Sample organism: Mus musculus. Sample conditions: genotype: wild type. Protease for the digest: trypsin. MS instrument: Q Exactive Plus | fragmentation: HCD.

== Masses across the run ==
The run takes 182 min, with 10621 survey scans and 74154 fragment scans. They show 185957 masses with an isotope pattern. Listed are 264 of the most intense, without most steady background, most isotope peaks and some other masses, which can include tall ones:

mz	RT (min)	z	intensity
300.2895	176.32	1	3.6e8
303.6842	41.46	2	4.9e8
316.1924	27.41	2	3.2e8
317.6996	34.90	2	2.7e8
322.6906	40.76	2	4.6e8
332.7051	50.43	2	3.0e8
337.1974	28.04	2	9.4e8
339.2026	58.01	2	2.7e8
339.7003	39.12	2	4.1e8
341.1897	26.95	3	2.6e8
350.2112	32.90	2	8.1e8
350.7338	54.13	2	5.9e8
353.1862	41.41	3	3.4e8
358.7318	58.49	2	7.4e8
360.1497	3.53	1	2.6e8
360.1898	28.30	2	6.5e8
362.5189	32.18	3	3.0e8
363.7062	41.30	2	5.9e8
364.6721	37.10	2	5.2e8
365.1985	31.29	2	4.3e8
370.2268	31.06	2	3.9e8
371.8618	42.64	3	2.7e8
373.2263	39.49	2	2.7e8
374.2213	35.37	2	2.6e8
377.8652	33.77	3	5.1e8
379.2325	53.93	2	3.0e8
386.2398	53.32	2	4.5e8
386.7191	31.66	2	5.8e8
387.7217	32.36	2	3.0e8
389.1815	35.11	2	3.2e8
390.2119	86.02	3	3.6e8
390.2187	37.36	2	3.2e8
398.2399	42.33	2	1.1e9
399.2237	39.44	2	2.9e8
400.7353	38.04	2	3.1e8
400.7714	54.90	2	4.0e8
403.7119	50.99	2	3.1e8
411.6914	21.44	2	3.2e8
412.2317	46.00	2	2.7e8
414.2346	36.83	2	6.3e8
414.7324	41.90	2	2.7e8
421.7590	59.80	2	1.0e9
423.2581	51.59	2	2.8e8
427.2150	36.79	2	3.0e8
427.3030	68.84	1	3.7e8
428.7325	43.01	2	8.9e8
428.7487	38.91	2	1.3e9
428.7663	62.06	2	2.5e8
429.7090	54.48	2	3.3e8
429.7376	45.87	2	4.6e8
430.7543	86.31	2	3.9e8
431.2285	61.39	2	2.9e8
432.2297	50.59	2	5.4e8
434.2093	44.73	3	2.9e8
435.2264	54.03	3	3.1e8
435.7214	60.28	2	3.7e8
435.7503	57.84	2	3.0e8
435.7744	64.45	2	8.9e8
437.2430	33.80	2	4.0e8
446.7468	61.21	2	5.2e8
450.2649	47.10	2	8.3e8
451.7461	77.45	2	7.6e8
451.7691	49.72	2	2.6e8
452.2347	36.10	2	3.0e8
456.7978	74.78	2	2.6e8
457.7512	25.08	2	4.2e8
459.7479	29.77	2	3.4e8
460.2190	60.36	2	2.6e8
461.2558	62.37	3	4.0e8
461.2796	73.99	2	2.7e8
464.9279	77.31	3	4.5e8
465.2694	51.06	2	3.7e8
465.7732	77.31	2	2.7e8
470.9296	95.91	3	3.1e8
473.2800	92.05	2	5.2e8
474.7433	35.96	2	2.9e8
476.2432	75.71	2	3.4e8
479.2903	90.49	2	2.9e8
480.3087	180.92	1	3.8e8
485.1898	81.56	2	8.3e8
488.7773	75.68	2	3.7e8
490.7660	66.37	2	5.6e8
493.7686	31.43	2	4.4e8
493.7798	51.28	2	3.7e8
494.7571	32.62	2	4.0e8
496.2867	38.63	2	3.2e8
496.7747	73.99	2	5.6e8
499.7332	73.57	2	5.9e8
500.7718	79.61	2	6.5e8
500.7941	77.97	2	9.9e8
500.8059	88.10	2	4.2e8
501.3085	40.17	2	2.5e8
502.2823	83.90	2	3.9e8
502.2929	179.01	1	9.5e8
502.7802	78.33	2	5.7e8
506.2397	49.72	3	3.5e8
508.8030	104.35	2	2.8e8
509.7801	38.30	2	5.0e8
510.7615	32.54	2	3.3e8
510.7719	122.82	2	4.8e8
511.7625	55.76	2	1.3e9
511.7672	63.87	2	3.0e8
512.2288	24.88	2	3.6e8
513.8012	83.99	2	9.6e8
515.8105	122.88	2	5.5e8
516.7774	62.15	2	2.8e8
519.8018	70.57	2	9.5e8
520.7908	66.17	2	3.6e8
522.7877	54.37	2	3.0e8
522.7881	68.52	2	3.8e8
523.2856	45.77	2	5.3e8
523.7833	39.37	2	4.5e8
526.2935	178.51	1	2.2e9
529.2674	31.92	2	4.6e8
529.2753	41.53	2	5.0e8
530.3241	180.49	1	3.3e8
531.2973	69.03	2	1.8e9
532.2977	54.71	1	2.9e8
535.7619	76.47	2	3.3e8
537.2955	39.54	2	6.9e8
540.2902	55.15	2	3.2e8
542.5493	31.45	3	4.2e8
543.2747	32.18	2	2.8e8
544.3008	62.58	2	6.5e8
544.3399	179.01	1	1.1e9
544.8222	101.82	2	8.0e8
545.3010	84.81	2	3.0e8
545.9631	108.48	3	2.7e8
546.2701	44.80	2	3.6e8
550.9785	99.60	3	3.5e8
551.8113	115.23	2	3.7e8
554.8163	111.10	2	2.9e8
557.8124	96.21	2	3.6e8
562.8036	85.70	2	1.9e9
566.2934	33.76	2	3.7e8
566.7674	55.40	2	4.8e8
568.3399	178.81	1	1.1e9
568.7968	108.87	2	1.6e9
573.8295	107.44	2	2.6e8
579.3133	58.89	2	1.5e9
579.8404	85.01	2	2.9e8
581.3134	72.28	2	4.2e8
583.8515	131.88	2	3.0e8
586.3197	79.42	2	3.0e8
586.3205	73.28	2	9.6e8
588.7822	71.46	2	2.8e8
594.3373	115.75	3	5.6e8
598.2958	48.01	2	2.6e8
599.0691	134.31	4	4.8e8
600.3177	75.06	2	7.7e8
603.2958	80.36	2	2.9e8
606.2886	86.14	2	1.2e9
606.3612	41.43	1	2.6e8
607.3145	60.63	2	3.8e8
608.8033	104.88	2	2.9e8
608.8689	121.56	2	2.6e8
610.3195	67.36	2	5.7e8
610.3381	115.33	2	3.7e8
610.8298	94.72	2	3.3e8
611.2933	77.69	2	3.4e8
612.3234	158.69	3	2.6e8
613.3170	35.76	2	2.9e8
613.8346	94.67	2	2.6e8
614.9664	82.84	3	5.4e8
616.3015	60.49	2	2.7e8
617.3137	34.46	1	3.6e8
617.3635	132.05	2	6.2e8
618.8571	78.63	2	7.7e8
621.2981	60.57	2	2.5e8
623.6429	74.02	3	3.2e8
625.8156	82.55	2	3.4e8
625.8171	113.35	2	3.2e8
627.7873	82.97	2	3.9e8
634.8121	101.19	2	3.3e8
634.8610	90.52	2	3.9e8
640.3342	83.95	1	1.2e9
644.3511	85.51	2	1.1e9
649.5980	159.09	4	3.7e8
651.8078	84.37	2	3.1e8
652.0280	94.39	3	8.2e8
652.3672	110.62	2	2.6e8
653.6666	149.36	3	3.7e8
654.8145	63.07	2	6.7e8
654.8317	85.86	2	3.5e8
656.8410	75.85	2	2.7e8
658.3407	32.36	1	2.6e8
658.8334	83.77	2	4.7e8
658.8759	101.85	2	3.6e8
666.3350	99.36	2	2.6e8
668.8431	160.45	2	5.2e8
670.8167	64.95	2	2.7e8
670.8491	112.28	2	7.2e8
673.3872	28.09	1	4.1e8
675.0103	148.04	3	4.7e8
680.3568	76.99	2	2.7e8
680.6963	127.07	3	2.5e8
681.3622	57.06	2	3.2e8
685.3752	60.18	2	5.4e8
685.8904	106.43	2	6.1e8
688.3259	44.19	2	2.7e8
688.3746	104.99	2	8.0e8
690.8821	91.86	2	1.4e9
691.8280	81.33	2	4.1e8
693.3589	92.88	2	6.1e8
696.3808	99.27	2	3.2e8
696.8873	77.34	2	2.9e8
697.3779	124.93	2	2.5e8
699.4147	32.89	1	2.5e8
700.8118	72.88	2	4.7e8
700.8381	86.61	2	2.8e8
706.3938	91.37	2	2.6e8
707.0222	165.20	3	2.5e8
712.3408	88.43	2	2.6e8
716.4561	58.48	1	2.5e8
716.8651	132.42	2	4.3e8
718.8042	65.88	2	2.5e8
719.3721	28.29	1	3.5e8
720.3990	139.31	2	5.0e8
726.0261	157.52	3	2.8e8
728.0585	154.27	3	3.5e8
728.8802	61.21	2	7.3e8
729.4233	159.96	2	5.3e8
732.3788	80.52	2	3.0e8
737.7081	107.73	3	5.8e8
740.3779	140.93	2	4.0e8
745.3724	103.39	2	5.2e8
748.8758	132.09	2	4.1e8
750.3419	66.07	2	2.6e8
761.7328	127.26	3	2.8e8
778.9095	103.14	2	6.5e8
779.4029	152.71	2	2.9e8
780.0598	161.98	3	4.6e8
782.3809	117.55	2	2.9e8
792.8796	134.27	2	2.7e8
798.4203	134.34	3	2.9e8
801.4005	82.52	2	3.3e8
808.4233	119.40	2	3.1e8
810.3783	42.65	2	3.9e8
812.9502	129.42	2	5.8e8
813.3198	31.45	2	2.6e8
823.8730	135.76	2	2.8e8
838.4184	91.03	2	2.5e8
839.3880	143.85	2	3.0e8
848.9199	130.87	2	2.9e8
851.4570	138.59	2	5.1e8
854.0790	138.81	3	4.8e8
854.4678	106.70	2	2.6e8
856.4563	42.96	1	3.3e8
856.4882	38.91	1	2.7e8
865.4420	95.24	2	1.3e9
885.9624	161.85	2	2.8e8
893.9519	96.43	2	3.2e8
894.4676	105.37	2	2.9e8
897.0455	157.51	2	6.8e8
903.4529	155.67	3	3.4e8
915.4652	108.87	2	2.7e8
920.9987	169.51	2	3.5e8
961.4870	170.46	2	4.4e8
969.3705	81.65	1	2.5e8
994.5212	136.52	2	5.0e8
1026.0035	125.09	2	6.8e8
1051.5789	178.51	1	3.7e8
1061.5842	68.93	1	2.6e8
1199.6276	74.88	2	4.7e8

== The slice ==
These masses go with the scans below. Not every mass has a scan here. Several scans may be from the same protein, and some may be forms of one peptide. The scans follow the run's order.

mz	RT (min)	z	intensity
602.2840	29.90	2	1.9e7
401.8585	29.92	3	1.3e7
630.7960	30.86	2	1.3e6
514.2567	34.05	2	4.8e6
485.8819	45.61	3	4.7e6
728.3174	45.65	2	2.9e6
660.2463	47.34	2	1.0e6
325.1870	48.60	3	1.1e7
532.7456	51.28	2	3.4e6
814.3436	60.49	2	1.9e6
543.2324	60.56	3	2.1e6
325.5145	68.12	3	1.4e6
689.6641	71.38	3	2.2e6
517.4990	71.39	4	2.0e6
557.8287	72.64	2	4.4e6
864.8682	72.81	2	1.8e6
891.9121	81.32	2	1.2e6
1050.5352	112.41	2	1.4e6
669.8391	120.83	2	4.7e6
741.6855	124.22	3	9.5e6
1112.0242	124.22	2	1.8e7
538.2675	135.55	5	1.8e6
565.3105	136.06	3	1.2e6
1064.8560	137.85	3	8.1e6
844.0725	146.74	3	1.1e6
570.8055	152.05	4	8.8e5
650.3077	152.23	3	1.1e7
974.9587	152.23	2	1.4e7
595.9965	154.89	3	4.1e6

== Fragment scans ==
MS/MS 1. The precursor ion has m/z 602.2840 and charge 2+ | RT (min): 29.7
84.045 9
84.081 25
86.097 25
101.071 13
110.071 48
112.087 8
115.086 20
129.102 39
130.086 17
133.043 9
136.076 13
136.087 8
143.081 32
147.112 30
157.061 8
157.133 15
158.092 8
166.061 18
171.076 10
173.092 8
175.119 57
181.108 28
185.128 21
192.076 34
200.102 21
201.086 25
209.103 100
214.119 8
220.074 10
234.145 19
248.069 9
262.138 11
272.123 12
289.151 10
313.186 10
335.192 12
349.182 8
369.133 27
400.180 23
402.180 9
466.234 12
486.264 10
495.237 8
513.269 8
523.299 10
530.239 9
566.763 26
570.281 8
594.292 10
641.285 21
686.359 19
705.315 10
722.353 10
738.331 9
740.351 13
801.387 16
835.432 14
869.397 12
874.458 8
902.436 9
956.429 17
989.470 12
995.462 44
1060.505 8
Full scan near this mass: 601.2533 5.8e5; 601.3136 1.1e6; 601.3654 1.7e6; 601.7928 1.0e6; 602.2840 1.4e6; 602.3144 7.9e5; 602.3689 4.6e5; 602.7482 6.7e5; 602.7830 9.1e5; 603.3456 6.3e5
Annotated peaks: y1 147.112; y2 234.145; y3 335.192; y4 466.234; y5 594.292; y6 722.353; y7 835.432; y8 995.462; y9(2+) 566.763; b2 209.103; b3 369.133; b6 738.331; y1-H2O 129.102; y1-NH3 130.086; y6-NH3 705.315; a2 181.108; C[+57.0215]IQ internal 402.180; C[+57.0215]IQQ internal 530.239; immonium Q-NH3 84.045; immonium K-NH3 84.081; immonium L/I 86.097; immonium Q 101.071; immonium H 110.071; immonium C(cam) 133.043
Proposed peptide: AHC[+57.0215]IQQMTSK
Match confidence: 0.99
Source protein: Septin-5 (Septin5, Q9Z2Q6)

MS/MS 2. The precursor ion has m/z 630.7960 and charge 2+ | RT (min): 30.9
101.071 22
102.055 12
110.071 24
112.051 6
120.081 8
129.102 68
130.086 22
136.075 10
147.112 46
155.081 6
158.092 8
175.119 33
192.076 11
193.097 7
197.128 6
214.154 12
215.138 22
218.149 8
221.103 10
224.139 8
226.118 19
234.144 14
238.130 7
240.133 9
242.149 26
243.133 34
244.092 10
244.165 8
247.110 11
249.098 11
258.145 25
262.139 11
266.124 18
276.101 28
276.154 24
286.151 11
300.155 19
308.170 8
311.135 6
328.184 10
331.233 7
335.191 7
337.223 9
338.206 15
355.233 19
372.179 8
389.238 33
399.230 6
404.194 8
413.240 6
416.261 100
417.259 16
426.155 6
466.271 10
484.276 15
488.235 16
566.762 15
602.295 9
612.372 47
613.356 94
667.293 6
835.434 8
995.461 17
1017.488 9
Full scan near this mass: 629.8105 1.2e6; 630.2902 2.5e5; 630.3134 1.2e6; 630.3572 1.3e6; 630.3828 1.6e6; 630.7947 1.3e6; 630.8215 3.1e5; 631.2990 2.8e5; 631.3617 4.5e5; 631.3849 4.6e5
Compared with scan 1, this peptide measures about 57.02 Da heavier. Shared peaks include scan 1's y1, y2, y3, y7, y8 and y9(2+). Moved by the same mass: that scan's b2 to 266.124, b3 to 426.155.
Annotated peaks: y1 147.112; y2 234.144; y3 335.191; y7 835.434; y8 995.461; y9(2+) 566.762; b2 266.124; b3 426.155; b5 667.293; y1-H2O 129.102; y1-NH3 130.086; a1 101.071; a2 238.130; immonium H 110.071
Proposed peptide: [+57.0215]-AHC[+57.0215]IQQMTSK
Match confidence: 0.85
Source protein: Septin-5 (Septin5, Q9Z2Q6)

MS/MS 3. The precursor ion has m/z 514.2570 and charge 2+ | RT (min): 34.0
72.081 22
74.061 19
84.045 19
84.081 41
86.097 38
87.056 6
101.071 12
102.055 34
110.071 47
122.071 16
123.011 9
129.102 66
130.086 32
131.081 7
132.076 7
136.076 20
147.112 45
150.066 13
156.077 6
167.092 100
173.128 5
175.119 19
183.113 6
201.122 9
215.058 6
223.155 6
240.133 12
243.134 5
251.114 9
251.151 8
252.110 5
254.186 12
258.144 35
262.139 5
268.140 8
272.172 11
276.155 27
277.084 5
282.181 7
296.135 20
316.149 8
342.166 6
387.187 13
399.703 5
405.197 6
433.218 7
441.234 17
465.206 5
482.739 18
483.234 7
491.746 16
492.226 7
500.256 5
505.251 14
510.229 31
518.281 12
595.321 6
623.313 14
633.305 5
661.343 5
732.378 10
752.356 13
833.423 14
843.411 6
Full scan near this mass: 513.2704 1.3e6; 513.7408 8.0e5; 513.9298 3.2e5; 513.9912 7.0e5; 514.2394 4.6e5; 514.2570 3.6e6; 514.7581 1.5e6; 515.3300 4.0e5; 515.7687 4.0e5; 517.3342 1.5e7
Annotated peaks: y1 147.112; y2 276.155; y3 405.197; y4 518.281; y5 633.305; y6 732.378; y7 833.423; b2 296.135; b4 510.229; b5 623.313; b6 752.356; y1-H2O 129.102; y1-NH3 130.086; y2-H2O 258.144; y3-H2O 387.187; a1 167.092; a2 268.140; a5 595.321; parent-H2O(2+) 505.251; TV-CO internal 173.128; TV-H2O internal 183.113; TV internal 201.122; IE internal 243.134; TVD internal 316.149; immonium V 72.081; immonium T 74.061; immonium E-H2O 84.045; immonium K-NH3 84.081; immonium L/I 86.097; immonium E 102.055; immonium H 110.071
Proposed peptide: [+57.0215]-HTVDIEEK
Match confidence: 0.60
Runners-up: H[+57.0215]TVDIEEK (0.30)
Same sequence; the site is what is uncertain.
Source protein: Septin-5 (Septin5, Q9Z2Q6)

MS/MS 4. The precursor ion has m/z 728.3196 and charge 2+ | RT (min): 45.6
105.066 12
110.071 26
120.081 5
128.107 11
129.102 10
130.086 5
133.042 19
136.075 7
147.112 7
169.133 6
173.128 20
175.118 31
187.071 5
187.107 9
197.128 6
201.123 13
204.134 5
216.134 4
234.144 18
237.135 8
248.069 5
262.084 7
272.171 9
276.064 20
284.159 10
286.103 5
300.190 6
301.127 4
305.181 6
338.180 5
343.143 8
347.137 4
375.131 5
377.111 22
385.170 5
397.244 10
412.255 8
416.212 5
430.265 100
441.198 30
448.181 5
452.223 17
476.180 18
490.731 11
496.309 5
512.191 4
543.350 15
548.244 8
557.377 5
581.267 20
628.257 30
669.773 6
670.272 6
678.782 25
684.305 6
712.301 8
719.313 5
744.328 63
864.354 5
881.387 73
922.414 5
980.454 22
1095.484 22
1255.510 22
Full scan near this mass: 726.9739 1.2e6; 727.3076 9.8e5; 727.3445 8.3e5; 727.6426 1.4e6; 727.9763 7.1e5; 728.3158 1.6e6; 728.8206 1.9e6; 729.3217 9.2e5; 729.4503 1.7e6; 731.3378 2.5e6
Annotated peaks: y1 175.118; y2 338.180; y3 452.223; y4 581.267; y5 744.328; y6 881.387; y6(2+) 441.198; y7 980.454; y7(2+) 490.731; y8 1095.484; y8(2+) 548.244; y9 1255.510; y9(2+) 628.257; y10(2+) 678.782; b2 201.123; b4 476.180; b6 712.301; y6-NH3 864.354; y10-H2O(2+) 669.773; y10-NH3(2+) 670.272; b3-H2O 343.143; a2 173.128; a4 448.181; a6 684.305; parent-H2O(2+) 719.313; VH internal 237.135; C[+57.0215]D-CO internal 248.069; TC[+57.0215] internal 262.084; C[+57.0215]D internal 276.064; HY internal 301.127; C[+57.0215]DV internal 375.131; TC[+57.0215]D internal 377.111; C[+57.0215]DVH internal 512.191; immonium H 110.071; immonium C(cam) 133.042; immonium Y 136.075
Proposed peptide: VTC[+57.0215]DVHYENYR
Match confidence: 0.99
Source protein: Septin-5 (Septin5, Q9Z2Q6)

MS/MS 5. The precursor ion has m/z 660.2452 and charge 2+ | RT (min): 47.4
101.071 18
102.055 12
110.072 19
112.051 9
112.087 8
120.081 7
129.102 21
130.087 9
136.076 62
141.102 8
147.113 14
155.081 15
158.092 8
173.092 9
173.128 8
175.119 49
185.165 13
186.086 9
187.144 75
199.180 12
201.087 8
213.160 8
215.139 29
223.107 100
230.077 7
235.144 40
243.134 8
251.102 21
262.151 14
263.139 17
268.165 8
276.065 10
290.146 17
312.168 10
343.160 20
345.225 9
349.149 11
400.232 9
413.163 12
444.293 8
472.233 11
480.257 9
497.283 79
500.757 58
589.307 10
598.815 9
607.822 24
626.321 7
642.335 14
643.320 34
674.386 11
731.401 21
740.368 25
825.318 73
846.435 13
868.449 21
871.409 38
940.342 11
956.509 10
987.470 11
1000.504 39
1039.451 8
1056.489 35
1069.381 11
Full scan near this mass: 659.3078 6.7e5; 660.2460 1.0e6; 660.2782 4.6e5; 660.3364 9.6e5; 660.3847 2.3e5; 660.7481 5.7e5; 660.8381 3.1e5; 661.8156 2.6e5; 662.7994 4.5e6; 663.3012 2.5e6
Annotated peaks: y1 175.119; y2 290.146; y6 825.318; y6(2+) 413.163; y7 940.342; y8 1069.381; b2 251.102; y1-NH3 158.092; a2 223.107; immonium E 102.055; immonium R-NH3 112.087; immonium Y 136.076
Proposed peptide: SYEDPYC[+57.0215]DDR
Match confidence: 0.99
Source protein: Plakophilin-4 (Pkp4, Q68FH0)

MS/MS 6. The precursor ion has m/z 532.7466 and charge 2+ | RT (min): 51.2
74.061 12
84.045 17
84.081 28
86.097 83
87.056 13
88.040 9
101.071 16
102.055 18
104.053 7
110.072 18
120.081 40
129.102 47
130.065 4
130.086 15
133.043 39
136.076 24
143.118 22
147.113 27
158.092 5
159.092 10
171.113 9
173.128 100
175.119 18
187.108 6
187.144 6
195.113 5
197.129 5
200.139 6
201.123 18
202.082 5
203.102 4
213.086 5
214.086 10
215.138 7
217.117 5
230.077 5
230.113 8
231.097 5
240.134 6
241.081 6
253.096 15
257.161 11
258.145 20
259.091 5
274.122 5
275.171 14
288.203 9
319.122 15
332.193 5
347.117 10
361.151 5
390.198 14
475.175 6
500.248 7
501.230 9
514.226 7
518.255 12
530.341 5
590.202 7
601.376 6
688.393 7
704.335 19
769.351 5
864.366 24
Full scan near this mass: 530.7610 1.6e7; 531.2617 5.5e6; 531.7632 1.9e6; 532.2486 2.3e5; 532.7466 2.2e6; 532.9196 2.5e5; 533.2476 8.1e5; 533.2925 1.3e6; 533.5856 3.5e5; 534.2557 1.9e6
Annotated peaks: y1 147.113; y2 275.171; y3 390.198; y4 518.255; y5 704.335; y6 864.366; b2 201.123; b3 361.151; y1-H2O 129.102; y1-NH3 130.086; y2-H2O 257.161; y2-NH3 258.145; y4-H2O 500.248; y4-NH3 501.230; a2 173.128; LC[+57.0215] internal 274.122; C[+57.0215]W-CO internal 319.122; C[+57.0215]W internal 347.117; C[+57.0215]WQ internal 475.175; C[+57.0215]WQD internal 590.202; immonium Q-NH3 84.045; immonium K-NH3 84.081; immonium L/I 86.097; immonium D 88.040; immonium Q 101.071; immonium C(cam) 133.043; immonium W 159.092
Proposed peptide: SLC[+57.0215]WQDQK
Match confidence: 0.99
Source protein: Auxilin (Dnajc6, Q80TZ3)

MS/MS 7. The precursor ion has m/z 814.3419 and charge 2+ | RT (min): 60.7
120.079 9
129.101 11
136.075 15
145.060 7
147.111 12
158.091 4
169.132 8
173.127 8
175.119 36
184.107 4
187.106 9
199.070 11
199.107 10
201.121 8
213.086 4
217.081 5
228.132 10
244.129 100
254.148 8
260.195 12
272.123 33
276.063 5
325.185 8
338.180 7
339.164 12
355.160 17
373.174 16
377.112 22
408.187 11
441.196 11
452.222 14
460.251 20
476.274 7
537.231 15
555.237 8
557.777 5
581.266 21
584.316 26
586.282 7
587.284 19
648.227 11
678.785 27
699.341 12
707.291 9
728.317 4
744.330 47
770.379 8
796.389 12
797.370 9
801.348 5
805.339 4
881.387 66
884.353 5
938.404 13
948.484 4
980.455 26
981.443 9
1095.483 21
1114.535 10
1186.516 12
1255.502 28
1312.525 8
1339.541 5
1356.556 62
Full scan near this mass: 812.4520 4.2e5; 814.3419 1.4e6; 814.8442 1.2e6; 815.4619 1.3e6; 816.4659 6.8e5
Compared with scan 4, the neutral mass is about 172.04 Da heavier. Shared peaks include scan 4's y4, y5, y6, y6(2+), y7, y8, y9 and y10(2+). Shifted by that mass: scan 4's b2 to 373.174 (b3 here), b4 to 648.227 (b5 here), b6 to 884.353 (b7 here).
Annotated peaks: y1 175.119; y2 338.180; y3 452.222; y4 581.266; y5 744.330; y6 881.387; y6(2+) 441.196; y7 980.455; y8 1095.483; y9 1255.502; y10 1356.556; y10(2+) 678.785; y11(2+) 728.317; b2 272.123; b3 373.174; b5 648.227; b7 884.353; y1-NH3 158.091; y10-NH3 1339.541; b3-H2O 355.160; a1 145.060; a2 244.129; parent-H2O(2+) 805.339; VT-CO internal 173.127; VT internal 201.121; C[+57.0215]D internal 276.063; TC[+57.0215]D internal 377.112; immonium Y 136.075
Proposed peptide: [+57.0215]-DVTC[+57.0215]DVHYENYR
Match confidence: 0.85
Source protein: Septin-5 (Septin5, Q9Z2Q6)

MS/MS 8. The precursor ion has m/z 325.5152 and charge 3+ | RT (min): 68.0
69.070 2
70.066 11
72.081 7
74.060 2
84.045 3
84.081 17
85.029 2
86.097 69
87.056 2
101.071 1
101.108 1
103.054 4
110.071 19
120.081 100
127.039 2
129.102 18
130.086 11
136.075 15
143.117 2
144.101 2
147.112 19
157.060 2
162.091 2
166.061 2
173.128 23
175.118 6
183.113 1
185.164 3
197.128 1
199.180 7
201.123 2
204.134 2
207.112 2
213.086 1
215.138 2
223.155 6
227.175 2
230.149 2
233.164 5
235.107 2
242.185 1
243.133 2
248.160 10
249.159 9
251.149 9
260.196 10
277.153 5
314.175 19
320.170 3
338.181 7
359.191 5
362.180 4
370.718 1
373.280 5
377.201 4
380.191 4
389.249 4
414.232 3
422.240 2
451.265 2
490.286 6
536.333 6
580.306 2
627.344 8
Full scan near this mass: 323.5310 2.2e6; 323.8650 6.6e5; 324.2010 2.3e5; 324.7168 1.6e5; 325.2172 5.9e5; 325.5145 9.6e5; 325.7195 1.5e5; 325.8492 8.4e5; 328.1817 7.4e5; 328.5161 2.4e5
Annotated peaks: y1 147.112; y1(2+) 74.060; y2 248.160; y3 377.201; y4 490.286; y5 627.344; y5(2+) 314.175; y6(2+) 370.718; y7(2+) 414.232; b2 235.107; y1-H2O 129.102; y1-NH3 130.086; y2-H2O 230.149; y3-H2O 359.191; a2 207.112; SI-CO internal 173.128; SI-H2O internal 183.113; SI internal 201.123; IE-CO internal 215.138; IH-CO internal 223.155; IE internal 243.133; IH internal 251.149; SIH-H2O internal 320.170; SIH internal 338.181; HIE-H2O internal 362.180; HIE internal 380.191; SIHI internal 451.265; immonium E-H2O 84.045; immonium K-NH3 84.081; immonium L/I 86.097; immonium K 101.108; immonium H 110.071; immonium F 120.081
Proposed peptide: FSIHIETK
Match confidence: 0.99
Source protein: Cytoplasmic phosphatidylinositol transfer protein 1 (Pitpnc1, Q8K4R4)

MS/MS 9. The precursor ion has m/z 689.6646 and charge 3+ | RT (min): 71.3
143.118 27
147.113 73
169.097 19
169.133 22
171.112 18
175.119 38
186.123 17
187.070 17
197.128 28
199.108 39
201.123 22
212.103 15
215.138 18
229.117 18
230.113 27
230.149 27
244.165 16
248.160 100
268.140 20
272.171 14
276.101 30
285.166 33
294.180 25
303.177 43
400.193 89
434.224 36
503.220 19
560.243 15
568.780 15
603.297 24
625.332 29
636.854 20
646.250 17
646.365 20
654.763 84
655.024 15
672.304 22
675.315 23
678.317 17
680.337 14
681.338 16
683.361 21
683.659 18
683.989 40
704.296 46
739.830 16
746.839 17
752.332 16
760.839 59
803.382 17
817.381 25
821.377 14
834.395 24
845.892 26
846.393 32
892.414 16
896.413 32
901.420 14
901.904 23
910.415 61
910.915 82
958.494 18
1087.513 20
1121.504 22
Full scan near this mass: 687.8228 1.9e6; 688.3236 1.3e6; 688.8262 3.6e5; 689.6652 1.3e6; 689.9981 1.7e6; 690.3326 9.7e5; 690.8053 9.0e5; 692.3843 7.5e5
Annotated peaks: y1 147.113; y2 248.160; y4 434.224; y14(2+) 834.395; b2 285.166; b3 400.193; b10(2+) 654.763; b11(2+) 704.296; b12(2+) 760.839; b13(2+) 817.381; b14(2+) 845.892; b15(2+) 910.415; y2-H2O 230.149; b2-NH3 268.140; b10-NH3(2+) 646.250; b12-NH3(2+) 752.332; b15-NH3(2+) 901.904; parent-H2O(3+) 683.659; parent-NH3(3+) 683.989; IG-CO internal 143.118; IG internal 171.112; GE internal 187.070; b14(2+) 13C 846.393; b15(2+) 13C 910.915
Proposed peptide: QRN[+0.9840]GC[+57.0215]RPYC[+57.0215]DVLIGETK
Match confidence: 0.95
Source protein: Auxilin (Dnajc6, Q80TZ3)

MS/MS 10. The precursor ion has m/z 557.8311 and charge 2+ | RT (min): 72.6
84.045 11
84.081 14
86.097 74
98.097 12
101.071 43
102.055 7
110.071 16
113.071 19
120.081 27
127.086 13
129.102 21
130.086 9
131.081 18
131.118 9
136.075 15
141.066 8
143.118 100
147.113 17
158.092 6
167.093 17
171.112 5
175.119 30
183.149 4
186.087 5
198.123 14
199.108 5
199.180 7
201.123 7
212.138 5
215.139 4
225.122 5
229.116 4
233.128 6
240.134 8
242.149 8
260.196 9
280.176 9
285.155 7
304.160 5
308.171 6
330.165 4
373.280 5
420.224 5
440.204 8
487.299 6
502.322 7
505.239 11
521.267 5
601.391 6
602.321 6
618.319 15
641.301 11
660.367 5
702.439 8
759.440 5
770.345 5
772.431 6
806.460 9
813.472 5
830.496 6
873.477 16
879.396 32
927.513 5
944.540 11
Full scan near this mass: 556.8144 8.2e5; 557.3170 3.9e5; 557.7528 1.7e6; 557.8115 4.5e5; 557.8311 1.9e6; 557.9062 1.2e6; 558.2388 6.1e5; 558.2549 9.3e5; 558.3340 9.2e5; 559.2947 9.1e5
Annotated peaks: y1 147.113; y2 260.196; y3 373.280; y4 502.322; y5 601.391; y6 702.439; y7 830.496; y8 944.540; b1 171.112; b2 285.155; y1-H2O 129.102; y1-NH3 130.086; y7-NH3 813.472; y8-NH3 927.513; a1 143.118; TVE internal 330.165; immonium E-H2O 84.045; immonium K-NH3 84.081; immonium L/I 86.097; immonium Q 101.071; immonium E 102.055
Proposed peptide: [+57.0215]-INQTVEILK
Match confidence: 0.85
Source protein: Septin-5 (Septin5, Q9Z2Q6)

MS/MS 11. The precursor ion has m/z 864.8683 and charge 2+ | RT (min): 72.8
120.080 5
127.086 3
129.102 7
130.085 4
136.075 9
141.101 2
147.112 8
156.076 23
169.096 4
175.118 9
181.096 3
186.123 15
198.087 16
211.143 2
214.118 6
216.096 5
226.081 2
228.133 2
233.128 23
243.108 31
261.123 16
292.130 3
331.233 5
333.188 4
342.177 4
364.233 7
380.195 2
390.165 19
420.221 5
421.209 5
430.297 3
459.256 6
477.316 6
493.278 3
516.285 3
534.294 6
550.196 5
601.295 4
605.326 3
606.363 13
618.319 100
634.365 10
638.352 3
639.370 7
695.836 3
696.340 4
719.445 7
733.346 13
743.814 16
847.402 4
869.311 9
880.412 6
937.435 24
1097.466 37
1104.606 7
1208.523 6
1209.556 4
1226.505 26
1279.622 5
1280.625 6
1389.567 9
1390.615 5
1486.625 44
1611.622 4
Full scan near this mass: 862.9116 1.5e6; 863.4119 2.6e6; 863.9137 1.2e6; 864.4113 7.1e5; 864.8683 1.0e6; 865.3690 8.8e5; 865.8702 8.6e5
Annotated peaks: y1 175.118; y3 333.188; y4 420.221; y6 618.319; y7 733.346; y8 880.412; y9 937.435; y10 1097.466; y11 1226.505; y12 1389.567; y13 1486.625; y13(2+) 743.814; b2 243.108; y6-NH3 601.295; b2-NH3 226.081; PY-CO internal 233.128; PY internal 261.123; PYE internal 390.165; PYEC[+57.0215] internal 550.196; immonium F 120.080; immonium Y 136.075
Proposed peptide: [+57.0215]-ANPYEC[+57.0215]GFDPTSSAR
Match confidence: 0.65
Source protein: NADH-ubiquinone oxidoreductase chain 3 (mt-Nd3, P03899), if the peptide is right

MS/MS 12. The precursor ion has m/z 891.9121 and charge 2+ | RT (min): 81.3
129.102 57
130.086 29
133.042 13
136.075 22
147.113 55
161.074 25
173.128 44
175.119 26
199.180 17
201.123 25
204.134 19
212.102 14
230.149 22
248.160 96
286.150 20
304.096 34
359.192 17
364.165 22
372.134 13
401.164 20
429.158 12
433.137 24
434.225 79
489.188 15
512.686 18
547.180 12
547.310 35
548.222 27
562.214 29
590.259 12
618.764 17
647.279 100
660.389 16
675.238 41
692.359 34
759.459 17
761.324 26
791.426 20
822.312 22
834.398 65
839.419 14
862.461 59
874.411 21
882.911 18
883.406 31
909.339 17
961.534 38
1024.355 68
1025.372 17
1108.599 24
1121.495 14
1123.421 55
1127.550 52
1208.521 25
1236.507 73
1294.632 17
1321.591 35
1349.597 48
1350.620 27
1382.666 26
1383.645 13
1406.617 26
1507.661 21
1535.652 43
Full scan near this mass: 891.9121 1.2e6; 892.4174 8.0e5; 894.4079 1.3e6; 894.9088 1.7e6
Relative to scan 9, this peptide measures about 284.16 Da lighter. Shared peaks include scan 9's y1, y2, y4 and y14(2+). Moved by the same mass, divided by the ion's charge: scan 9's b10(2+) to 512.686 (b8(2+) here), b11(2+) to 562.214 (b9(2+) here), b12(2+) to 618.764 (b10(2+) here).
Annotated peaks: y1 147.113; y2 248.160; y4 434.225; y5 547.310; y6 660.389; y7 759.459; y11 1294.632; y14(2+) 834.398; b4 489.188; b7 909.339; b8 1024.355; b8(2+) 512.686; b9 1123.421; b9(2+) 562.214; b10 1236.507; b10(2+) 618.764; b11 1349.597; b12 1406.617; b13 1535.652; y1-H2O 129.102; y1-NH3 130.086; y2-H2O 230.149; y3-H2O 359.192; a10 1208.521; a13 1507.661; parent-H2O(2+) 882.911; parent-NH3(2+) 883.406; immonium C(cam) 133.042; immonium Y 136.075
Proposed peptide: N[+0.9840]GC[+57.0215]RPYC[+57.0215]DVLIGETK
Match confidence: 0.99
Source protein: Auxilin (Dnajc6, Q80TZ3)

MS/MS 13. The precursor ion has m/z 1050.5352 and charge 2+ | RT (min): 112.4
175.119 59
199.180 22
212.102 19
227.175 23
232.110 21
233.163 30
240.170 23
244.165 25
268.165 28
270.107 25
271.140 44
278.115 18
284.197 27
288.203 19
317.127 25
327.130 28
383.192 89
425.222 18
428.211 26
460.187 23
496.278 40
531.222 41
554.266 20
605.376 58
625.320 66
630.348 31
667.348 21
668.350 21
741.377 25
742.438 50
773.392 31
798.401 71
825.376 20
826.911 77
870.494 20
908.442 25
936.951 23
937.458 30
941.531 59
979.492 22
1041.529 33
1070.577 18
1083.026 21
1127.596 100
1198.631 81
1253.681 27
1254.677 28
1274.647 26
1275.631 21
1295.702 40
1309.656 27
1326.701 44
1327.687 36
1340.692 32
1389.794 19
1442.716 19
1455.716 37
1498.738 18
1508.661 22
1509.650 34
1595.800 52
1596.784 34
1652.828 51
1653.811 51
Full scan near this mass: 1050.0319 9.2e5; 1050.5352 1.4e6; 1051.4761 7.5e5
Annotated peaks: y1 175.119; y2 288.203; y5 605.376; y6 742.438; y7 870.494; y8 941.531; y9 1070.577; y10 1127.596; y11 1198.631; y12 1326.701; y14 1498.738; y15 1595.800; y15(2+) 798.401; y16 1652.828; y16(2+) 826.911; y17(2+) 908.442; y18(2+) 936.951; b2 227.175; b3 284.197; b8 773.392; y12-NH3 1309.656; a2 199.180; parent-NH3(2+) 1041.529; GPG internal 212.102; PGD internal 270.107; GYG internal 278.115; GPGD internal 327.130; y18(2+) 13C 937.458
Proposed peptide: LLGYGPGDQAGEAQHGFLLR with an M+1 precursor
Match confidence: 0.99
Source protein: UMP-CMP kinase 2, mitochondrial (Cmpk2, Q3U5Q7)

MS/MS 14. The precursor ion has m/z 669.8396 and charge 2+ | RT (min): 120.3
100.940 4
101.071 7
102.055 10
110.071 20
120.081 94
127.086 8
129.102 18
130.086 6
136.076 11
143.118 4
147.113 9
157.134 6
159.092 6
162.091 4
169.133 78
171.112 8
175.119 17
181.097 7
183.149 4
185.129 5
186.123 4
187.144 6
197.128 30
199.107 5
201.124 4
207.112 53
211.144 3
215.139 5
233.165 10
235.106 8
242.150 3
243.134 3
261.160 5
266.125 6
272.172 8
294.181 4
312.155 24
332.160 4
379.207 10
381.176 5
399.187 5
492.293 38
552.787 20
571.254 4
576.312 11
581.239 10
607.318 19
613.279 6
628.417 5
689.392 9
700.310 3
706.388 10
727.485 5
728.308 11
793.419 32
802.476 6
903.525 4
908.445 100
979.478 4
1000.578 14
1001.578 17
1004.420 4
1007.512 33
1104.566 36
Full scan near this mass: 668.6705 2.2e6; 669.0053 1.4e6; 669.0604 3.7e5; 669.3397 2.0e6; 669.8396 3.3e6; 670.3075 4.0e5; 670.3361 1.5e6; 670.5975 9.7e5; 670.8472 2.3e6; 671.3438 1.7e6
Annotated peaks: y1 175.119; y3 379.207; y4 492.293; y5 607.318; y6 706.388; y7 793.419; y8 908.445; y9 1007.512; y10 1104.566; y10(2+) 552.787; b2 235.106; b3 332.160; a2 207.112; IG-CO internal 143.118; PV-CO internal 169.133; IG internal 171.112; PV internal 197.128; PVD internal 312.155; PVDS internal 399.187; PVDSVD internal 613.279; immonium F 120.081
Proposed peptide: SFPVDSVDIGFR
Match confidence: 0.99
Source protein: Auxilin (Dnajc6, Q80TZ3)

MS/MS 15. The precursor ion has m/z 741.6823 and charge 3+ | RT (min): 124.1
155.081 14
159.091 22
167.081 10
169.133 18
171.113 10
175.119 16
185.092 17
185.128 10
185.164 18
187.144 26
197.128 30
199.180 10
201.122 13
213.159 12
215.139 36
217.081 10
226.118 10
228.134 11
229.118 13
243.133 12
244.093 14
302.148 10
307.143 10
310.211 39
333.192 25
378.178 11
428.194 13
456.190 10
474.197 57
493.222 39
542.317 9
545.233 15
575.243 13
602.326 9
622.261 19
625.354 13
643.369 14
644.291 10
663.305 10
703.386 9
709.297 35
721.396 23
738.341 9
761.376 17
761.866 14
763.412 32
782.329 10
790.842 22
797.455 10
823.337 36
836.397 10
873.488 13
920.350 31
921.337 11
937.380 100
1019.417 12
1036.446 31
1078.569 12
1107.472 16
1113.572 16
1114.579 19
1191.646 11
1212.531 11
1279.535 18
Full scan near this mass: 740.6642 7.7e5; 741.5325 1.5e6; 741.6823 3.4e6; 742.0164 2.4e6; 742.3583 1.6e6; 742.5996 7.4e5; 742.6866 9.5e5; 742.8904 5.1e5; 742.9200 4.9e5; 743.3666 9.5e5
Annotated peaks: y2 333.192; y3 493.222; y4 622.261; y5 709.297; y6 823.337; y7 937.380; y8 1036.446; y11 1279.535; y14(2+) 790.842; b2 215.139; b5 542.317; b6 643.369; y7-NH3 920.350; y8-NH3 1019.417; y14-NH3(2+) 782.329; b2-H2O 197.128; b3-H2O 310.211; b6-H2O 625.354; a2 187.144; PG internal 155.081; AV internal 171.113; IV-CO internal 185.164; IV internal 213.159; DT internal 217.081; GDA internal 244.093; PGF internal 302.148; PGFGD internal 474.197; PGFGDA internal 545.233; immonium W 159.091
Proposed peptide: LTIVDTPGFGDAVNNSEC[+57.0215]WK
Match confidence: 0.99
Source protein: Septin-5 (Septin5, Q9Z2Q6)

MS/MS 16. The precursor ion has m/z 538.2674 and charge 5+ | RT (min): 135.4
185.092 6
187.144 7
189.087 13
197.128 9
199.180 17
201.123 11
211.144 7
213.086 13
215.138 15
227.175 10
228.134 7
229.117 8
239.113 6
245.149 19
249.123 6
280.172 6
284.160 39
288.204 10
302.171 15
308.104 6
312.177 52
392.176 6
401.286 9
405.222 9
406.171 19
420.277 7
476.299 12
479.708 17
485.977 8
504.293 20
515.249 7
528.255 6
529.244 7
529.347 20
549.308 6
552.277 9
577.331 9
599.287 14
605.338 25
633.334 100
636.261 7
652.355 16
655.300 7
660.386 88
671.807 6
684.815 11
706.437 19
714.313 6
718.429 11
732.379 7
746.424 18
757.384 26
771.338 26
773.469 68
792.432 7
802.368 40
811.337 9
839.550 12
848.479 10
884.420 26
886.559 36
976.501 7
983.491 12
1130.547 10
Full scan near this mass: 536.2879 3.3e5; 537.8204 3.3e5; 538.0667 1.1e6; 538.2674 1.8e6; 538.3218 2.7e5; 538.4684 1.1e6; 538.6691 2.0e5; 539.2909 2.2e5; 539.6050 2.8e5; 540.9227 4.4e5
Annotated peaks: y2 312.177; y4 528.255; y5 599.287; y6 714.313; y7 771.338; y8 884.420; y9 983.491; y10 1130.547; b3 405.222; b4 504.293; b5 633.334; b6 746.424; y13-H2O(2+) 732.379; a4 476.299; a5 605.338; SLT-H2O internal 284.160; SLT internal 302.171
Proposed peptide: RFTVELPDC[+57.0215]SLTHFVLGDATDHR with an M+1 precursor
Match confidence: 0.99
Source protein: UMP-CMP kinase 2, mitochondrial (Cmpk2, Q3U5Q7)

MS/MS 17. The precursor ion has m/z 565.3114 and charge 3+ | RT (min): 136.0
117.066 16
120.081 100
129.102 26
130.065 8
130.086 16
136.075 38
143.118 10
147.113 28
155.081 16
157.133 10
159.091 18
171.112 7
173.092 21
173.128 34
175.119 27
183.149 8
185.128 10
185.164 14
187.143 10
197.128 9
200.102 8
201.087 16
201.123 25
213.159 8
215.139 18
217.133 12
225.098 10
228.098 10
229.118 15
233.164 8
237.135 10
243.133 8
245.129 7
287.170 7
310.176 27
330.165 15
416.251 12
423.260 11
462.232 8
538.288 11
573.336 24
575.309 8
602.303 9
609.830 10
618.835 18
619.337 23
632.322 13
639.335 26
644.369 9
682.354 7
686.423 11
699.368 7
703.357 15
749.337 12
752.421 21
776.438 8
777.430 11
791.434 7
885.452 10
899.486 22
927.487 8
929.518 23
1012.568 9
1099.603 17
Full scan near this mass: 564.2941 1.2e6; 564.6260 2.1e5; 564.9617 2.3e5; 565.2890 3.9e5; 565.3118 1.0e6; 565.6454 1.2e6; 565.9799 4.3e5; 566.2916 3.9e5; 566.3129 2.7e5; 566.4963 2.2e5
Annotated peaks: y1 147.113; y2 310.176; y3 423.260; y4 538.288; y5 639.335; y6 752.421; y7 899.486; y8 1012.568; y9 1099.603; y10(2+) 618.835; b6 682.354; y1-H2O 129.102; y1-NH3 130.086; y10-H2O(2+) 609.830; b2-H2O 228.098; b7-H2O 777.430; a1 117.066; SL-CO internal 173.128; LV-CO internal 185.164; TL-CO internal 187.143; TL-H2O internal 197.128; SL internal 201.123; LV internal 213.159; TL internal 215.139; HS internal 225.098; DL internal 229.118; VH internal 237.135; LTD internal 330.165; immonium F 120.081; immonium Y 136.075; y10(2+) 13C 619.337
Proposed peptide: [+57.0215]-STLVHSLFLTDLYK
Match confidence: 0.75
Source protein: Septin-5 (Septin5, Q9Z2Q6), if the peptide is right

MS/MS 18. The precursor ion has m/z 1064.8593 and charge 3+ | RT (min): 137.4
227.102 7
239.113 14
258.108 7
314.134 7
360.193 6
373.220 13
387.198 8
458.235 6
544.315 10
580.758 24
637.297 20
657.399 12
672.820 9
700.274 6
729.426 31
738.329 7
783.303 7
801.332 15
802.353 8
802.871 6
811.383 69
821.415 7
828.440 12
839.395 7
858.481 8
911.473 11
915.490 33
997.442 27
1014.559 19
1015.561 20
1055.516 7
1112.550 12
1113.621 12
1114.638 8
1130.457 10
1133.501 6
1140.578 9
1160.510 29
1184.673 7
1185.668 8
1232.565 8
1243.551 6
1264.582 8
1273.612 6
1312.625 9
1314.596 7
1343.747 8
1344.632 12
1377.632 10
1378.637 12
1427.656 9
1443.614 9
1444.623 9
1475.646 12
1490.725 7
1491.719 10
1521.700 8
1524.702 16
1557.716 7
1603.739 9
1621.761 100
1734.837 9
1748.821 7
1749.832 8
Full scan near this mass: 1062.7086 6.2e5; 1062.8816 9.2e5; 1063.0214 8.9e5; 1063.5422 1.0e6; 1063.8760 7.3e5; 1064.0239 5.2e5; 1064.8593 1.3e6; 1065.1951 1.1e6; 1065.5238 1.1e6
Annotated peaks: no ion series assigned
Proposed peptide: unassigned
A peptide near this m/z would explain some peaks: SPEEGAETPVYLALLPPDAEGPHGQFVQDK, 3+, precursor 1064.52. Ions: b3 314.134; b7 700.274; y7 821.415; b10 997.442; y10 1112.550; b11 1160.510; y12 1312.625; b13 1344.632; y13 1427.656; y14 1524.702; y15 1621.761; y16 1734.837

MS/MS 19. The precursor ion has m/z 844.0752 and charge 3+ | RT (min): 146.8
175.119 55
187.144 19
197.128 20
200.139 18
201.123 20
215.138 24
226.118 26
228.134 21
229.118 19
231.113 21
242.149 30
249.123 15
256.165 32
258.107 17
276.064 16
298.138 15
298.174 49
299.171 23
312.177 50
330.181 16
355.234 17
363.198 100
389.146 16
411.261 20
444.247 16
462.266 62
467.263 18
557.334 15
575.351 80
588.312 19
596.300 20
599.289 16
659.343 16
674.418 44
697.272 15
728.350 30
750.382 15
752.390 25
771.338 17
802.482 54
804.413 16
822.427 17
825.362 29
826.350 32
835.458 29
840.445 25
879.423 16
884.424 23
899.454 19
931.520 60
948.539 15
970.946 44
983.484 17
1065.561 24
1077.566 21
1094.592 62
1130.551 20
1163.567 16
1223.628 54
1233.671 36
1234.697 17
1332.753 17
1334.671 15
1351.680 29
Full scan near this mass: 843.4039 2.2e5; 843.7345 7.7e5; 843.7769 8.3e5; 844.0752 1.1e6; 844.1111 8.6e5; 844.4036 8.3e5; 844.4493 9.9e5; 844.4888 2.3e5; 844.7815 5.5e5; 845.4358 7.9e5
Annotated peaks: y1 175.119; y2 312.177; y5 599.289; y7 771.338; y8 884.424; y9 983.484; y10 1130.551; y17(2+) 970.946; b2 249.123; b2-H2O 231.113; b3-H2O 330.181
Proposed peptide: FTVELPDC[+57.0215]SLTHFVLGDATDHR
Match confidence: 0.90
Source protein: UMP-CMP kinase 2, mitochondrial (Cmpk2, Q3U5Q7)

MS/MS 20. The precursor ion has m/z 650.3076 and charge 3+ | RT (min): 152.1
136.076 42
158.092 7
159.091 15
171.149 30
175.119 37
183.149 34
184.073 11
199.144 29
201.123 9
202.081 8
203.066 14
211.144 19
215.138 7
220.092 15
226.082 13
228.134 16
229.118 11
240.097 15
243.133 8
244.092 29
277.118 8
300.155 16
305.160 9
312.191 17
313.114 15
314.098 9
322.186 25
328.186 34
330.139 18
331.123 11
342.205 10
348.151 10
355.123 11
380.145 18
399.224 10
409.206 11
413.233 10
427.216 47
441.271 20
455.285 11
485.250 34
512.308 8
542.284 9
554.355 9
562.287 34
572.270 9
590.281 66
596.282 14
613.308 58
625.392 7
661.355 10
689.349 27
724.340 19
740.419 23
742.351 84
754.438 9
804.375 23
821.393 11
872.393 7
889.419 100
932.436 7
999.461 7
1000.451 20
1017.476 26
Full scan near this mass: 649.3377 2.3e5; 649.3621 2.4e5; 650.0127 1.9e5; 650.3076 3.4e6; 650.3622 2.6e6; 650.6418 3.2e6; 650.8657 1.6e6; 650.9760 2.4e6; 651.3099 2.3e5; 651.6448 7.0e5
Annotated peaks: y1 175.119; y2 322.186; y3 485.250; y4 613.308; y5 742.351; y6 889.419; y7 1017.476; b2 211.144; b3 312.191; b4 427.216; b5 590.281; b6 689.349; b7 804.375; b8 932.436; y1-NH3 158.092; y2-NH3 305.160; y4-NH3 596.282; y5-H2O 724.340; y6-NH3 872.393; y7-H2O 999.461; y7-NH3 1000.451; b4-H2O 409.206; b5-H2O 572.270; a2 183.149; a4 399.224; a5 562.287; a6 661.355; IT internal 215.138; DQ internal 244.092; FE internal 277.118; TDY internal 380.145; immonium Y 136.076
Proposed peptide: PITDYVDQQFEQYFR
Match confidence: 0.99
Source protein: Septin-5 (Septin5, Q9Z2Q6)

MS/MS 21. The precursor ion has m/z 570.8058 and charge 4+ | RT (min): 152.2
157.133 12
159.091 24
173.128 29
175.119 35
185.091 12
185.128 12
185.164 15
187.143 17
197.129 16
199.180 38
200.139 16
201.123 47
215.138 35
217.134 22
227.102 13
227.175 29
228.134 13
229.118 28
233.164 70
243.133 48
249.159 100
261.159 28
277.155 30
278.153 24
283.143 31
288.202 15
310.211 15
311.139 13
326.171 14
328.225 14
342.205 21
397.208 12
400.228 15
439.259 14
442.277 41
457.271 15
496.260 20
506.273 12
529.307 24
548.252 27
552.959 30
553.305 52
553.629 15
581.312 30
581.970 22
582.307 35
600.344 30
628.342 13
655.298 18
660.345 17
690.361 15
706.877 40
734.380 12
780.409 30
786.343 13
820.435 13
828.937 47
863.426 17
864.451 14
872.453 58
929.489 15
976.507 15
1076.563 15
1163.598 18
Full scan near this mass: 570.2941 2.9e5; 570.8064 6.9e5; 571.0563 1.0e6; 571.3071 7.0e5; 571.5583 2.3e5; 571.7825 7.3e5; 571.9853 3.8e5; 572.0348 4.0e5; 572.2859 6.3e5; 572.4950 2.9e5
Annotated peaks: y2 278.153; y5 581.312; y13(2+) 706.877; y14(2+) 780.409; y15(2+) 828.937; y15(3+) 552.959; y16(2+) 872.453; y16(3+) 581.970; b2 277.155; a2 249.159; y16(3+) 13C 582.307
Proposed peptide: LYFISPFGHGLRPVDVGFMK
Match confidence: 0.90
Source protein: Septin-5 (Septin5, Q9Z2Q6)

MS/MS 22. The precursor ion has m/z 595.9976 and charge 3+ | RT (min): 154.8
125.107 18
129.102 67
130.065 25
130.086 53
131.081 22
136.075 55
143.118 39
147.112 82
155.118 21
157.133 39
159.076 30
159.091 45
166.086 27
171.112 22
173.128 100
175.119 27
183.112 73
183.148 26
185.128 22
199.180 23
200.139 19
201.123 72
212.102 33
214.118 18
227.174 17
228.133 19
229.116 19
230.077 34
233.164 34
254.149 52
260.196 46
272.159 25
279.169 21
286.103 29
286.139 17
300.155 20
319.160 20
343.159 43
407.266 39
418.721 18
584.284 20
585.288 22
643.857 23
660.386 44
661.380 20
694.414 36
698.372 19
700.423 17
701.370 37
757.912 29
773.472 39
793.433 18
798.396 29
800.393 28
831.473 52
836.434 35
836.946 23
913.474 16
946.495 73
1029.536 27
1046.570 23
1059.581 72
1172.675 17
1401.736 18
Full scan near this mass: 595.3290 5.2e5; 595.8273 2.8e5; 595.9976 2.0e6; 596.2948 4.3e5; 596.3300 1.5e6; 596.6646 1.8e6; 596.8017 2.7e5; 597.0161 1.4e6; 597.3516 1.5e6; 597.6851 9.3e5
Annotated peaks: y1 147.112; y2 260.196; y3 407.266; y6 694.414; y7 831.473; y8 946.495; y9 1059.581; y10 1172.675; y11(2+) 643.857; y12 1401.736; y12(2+) 701.370; y13(2+) 757.912; y14(2+) 793.433; y15(2+) 836.946; b2 201.123; b3 272.159; y1-H2O 129.102; y1-NH3 130.086; b2-H2O 183.112; b3-H2O 254.149; a2 173.128; SA-CO internal 131.081; AL-CO internal 157.133; SA internal 159.076; AL internal 185.128; LL-CO internal 199.180; NL-CO internal 200.139; LL internal 227.174; NL internal 228.133; LD internal 229.116; DN internal 230.077; ALD internal 300.155; LDN internal 343.159
Proposed peptide: LSALDNLLN[+0.9840]HSSIFLK
Match confidence: 0.99
Source protein: Hypoxia up-regulated protein 1 (Hyou1, Q9JKR6)

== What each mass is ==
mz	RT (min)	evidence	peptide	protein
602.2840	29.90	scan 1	AHC[+57.0215]IQQMTSK	Septin5
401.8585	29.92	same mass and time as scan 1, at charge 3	AHC[+57.0215]IQQMTSK	Septin5
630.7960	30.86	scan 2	[+57.0215]-AHC[+57.0215]IQQMTSK	Septin5
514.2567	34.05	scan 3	[+57.0215]-HTVDIEEK (site uncertain)	Septin5
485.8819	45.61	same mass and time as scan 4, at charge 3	VTC[+57.0215]DVHYENYR	Septin5
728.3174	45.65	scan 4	VTC[+57.0215]DVHYENYR	Septin5
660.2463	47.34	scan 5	SYEDPYC[+57.0215]DDR	Pkp4
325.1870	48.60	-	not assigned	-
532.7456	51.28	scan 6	SLC[+57.0215]WQDQK	Dnajc6
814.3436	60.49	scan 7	[+57.0215]-DVTC[+57.0215]DVHYENYR	Septin5
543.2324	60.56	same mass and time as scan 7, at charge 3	[+57.0215]-DVTC[+57.0215]DVHYENYR	Septin5
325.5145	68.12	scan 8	FSIHIETK	Pitpnc1
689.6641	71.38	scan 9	QRN[+0.9840]GC[+57.0215]RPYC[+57.0215]DVLIGETK	Dnajc6
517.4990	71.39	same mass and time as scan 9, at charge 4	QRN[+0.9840]GC[+57.0215]RPYC[+57.0215]DVLIGETK	Dnajc6
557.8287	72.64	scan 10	[+57.0215]-INQTVEILK	Septin5
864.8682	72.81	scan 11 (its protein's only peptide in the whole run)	[+57.0215]-ANPYEC[+57.0215]GFDPTSSAR (uncertain)	mt-Nd3, if the peptide is right (rests on one peptide)
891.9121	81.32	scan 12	N[+0.9840]GC[+57.0215]RPYC[+57.0215]DVLIGETK	Dnajc6
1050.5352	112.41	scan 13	LLGYGPGDQAGEAQHGFLLR with an M+1 precursor	Cmpk2
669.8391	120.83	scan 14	SFPVDSVDIGFR	Dnajc6
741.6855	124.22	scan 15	LTIVDTPGFGDAVNNSEC[+57.0215]WK	Septin5
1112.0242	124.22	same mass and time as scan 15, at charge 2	LTIVDTPGFGDAVNNSEC[+57.0215]WK	Septin5
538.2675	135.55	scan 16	RFTVELPDC[+57.0215]SLTHFVLGDATDHR with an M+1 precursor	Cmpk2
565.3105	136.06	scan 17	[+57.0215]-STLVHSLFLTDLYK (uncertain)	Septin5, if the peptide is right
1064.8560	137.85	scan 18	not assigned	-
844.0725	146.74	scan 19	FTVELPDC[+57.0215]SLTHFVLGDATDHR	Cmpk2
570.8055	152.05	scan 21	LYFISPFGHGLRPVDVGFMK	Septin5
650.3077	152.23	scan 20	PITDYVDQQFEQYFR	Septin5
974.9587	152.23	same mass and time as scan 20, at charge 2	PITDYVDQQFEQYFR	Septin5
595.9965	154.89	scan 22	LSALDNLLN[+0.9840]HSSIFLK	Hyou1

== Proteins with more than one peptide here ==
- Scans 1, 2, 3, 4, 7, 10, 15, 20 and 21: 8 peptides of Septin-5 (Septin5, Q9Z2Q6). These scans cover residues 82-98, 104-138, 157-176 and 297-318 of its 369 residues. Scan 17 may belong here too.
- Scans 6, 9, 12 and 14: 4 peptides of Auxilin (Dnajc6, Q80TZ3). These scans cover residues 102-113, 272-288 and 453-460 of its 938 residues.
- Scans 13, 16 and 19: 3 peptides of UMP-CMP kinase 2, mitochondrial (Cmpk2, Q3U5Q7). These scans cover residues 36-58 and 115-134 of its 447 residues.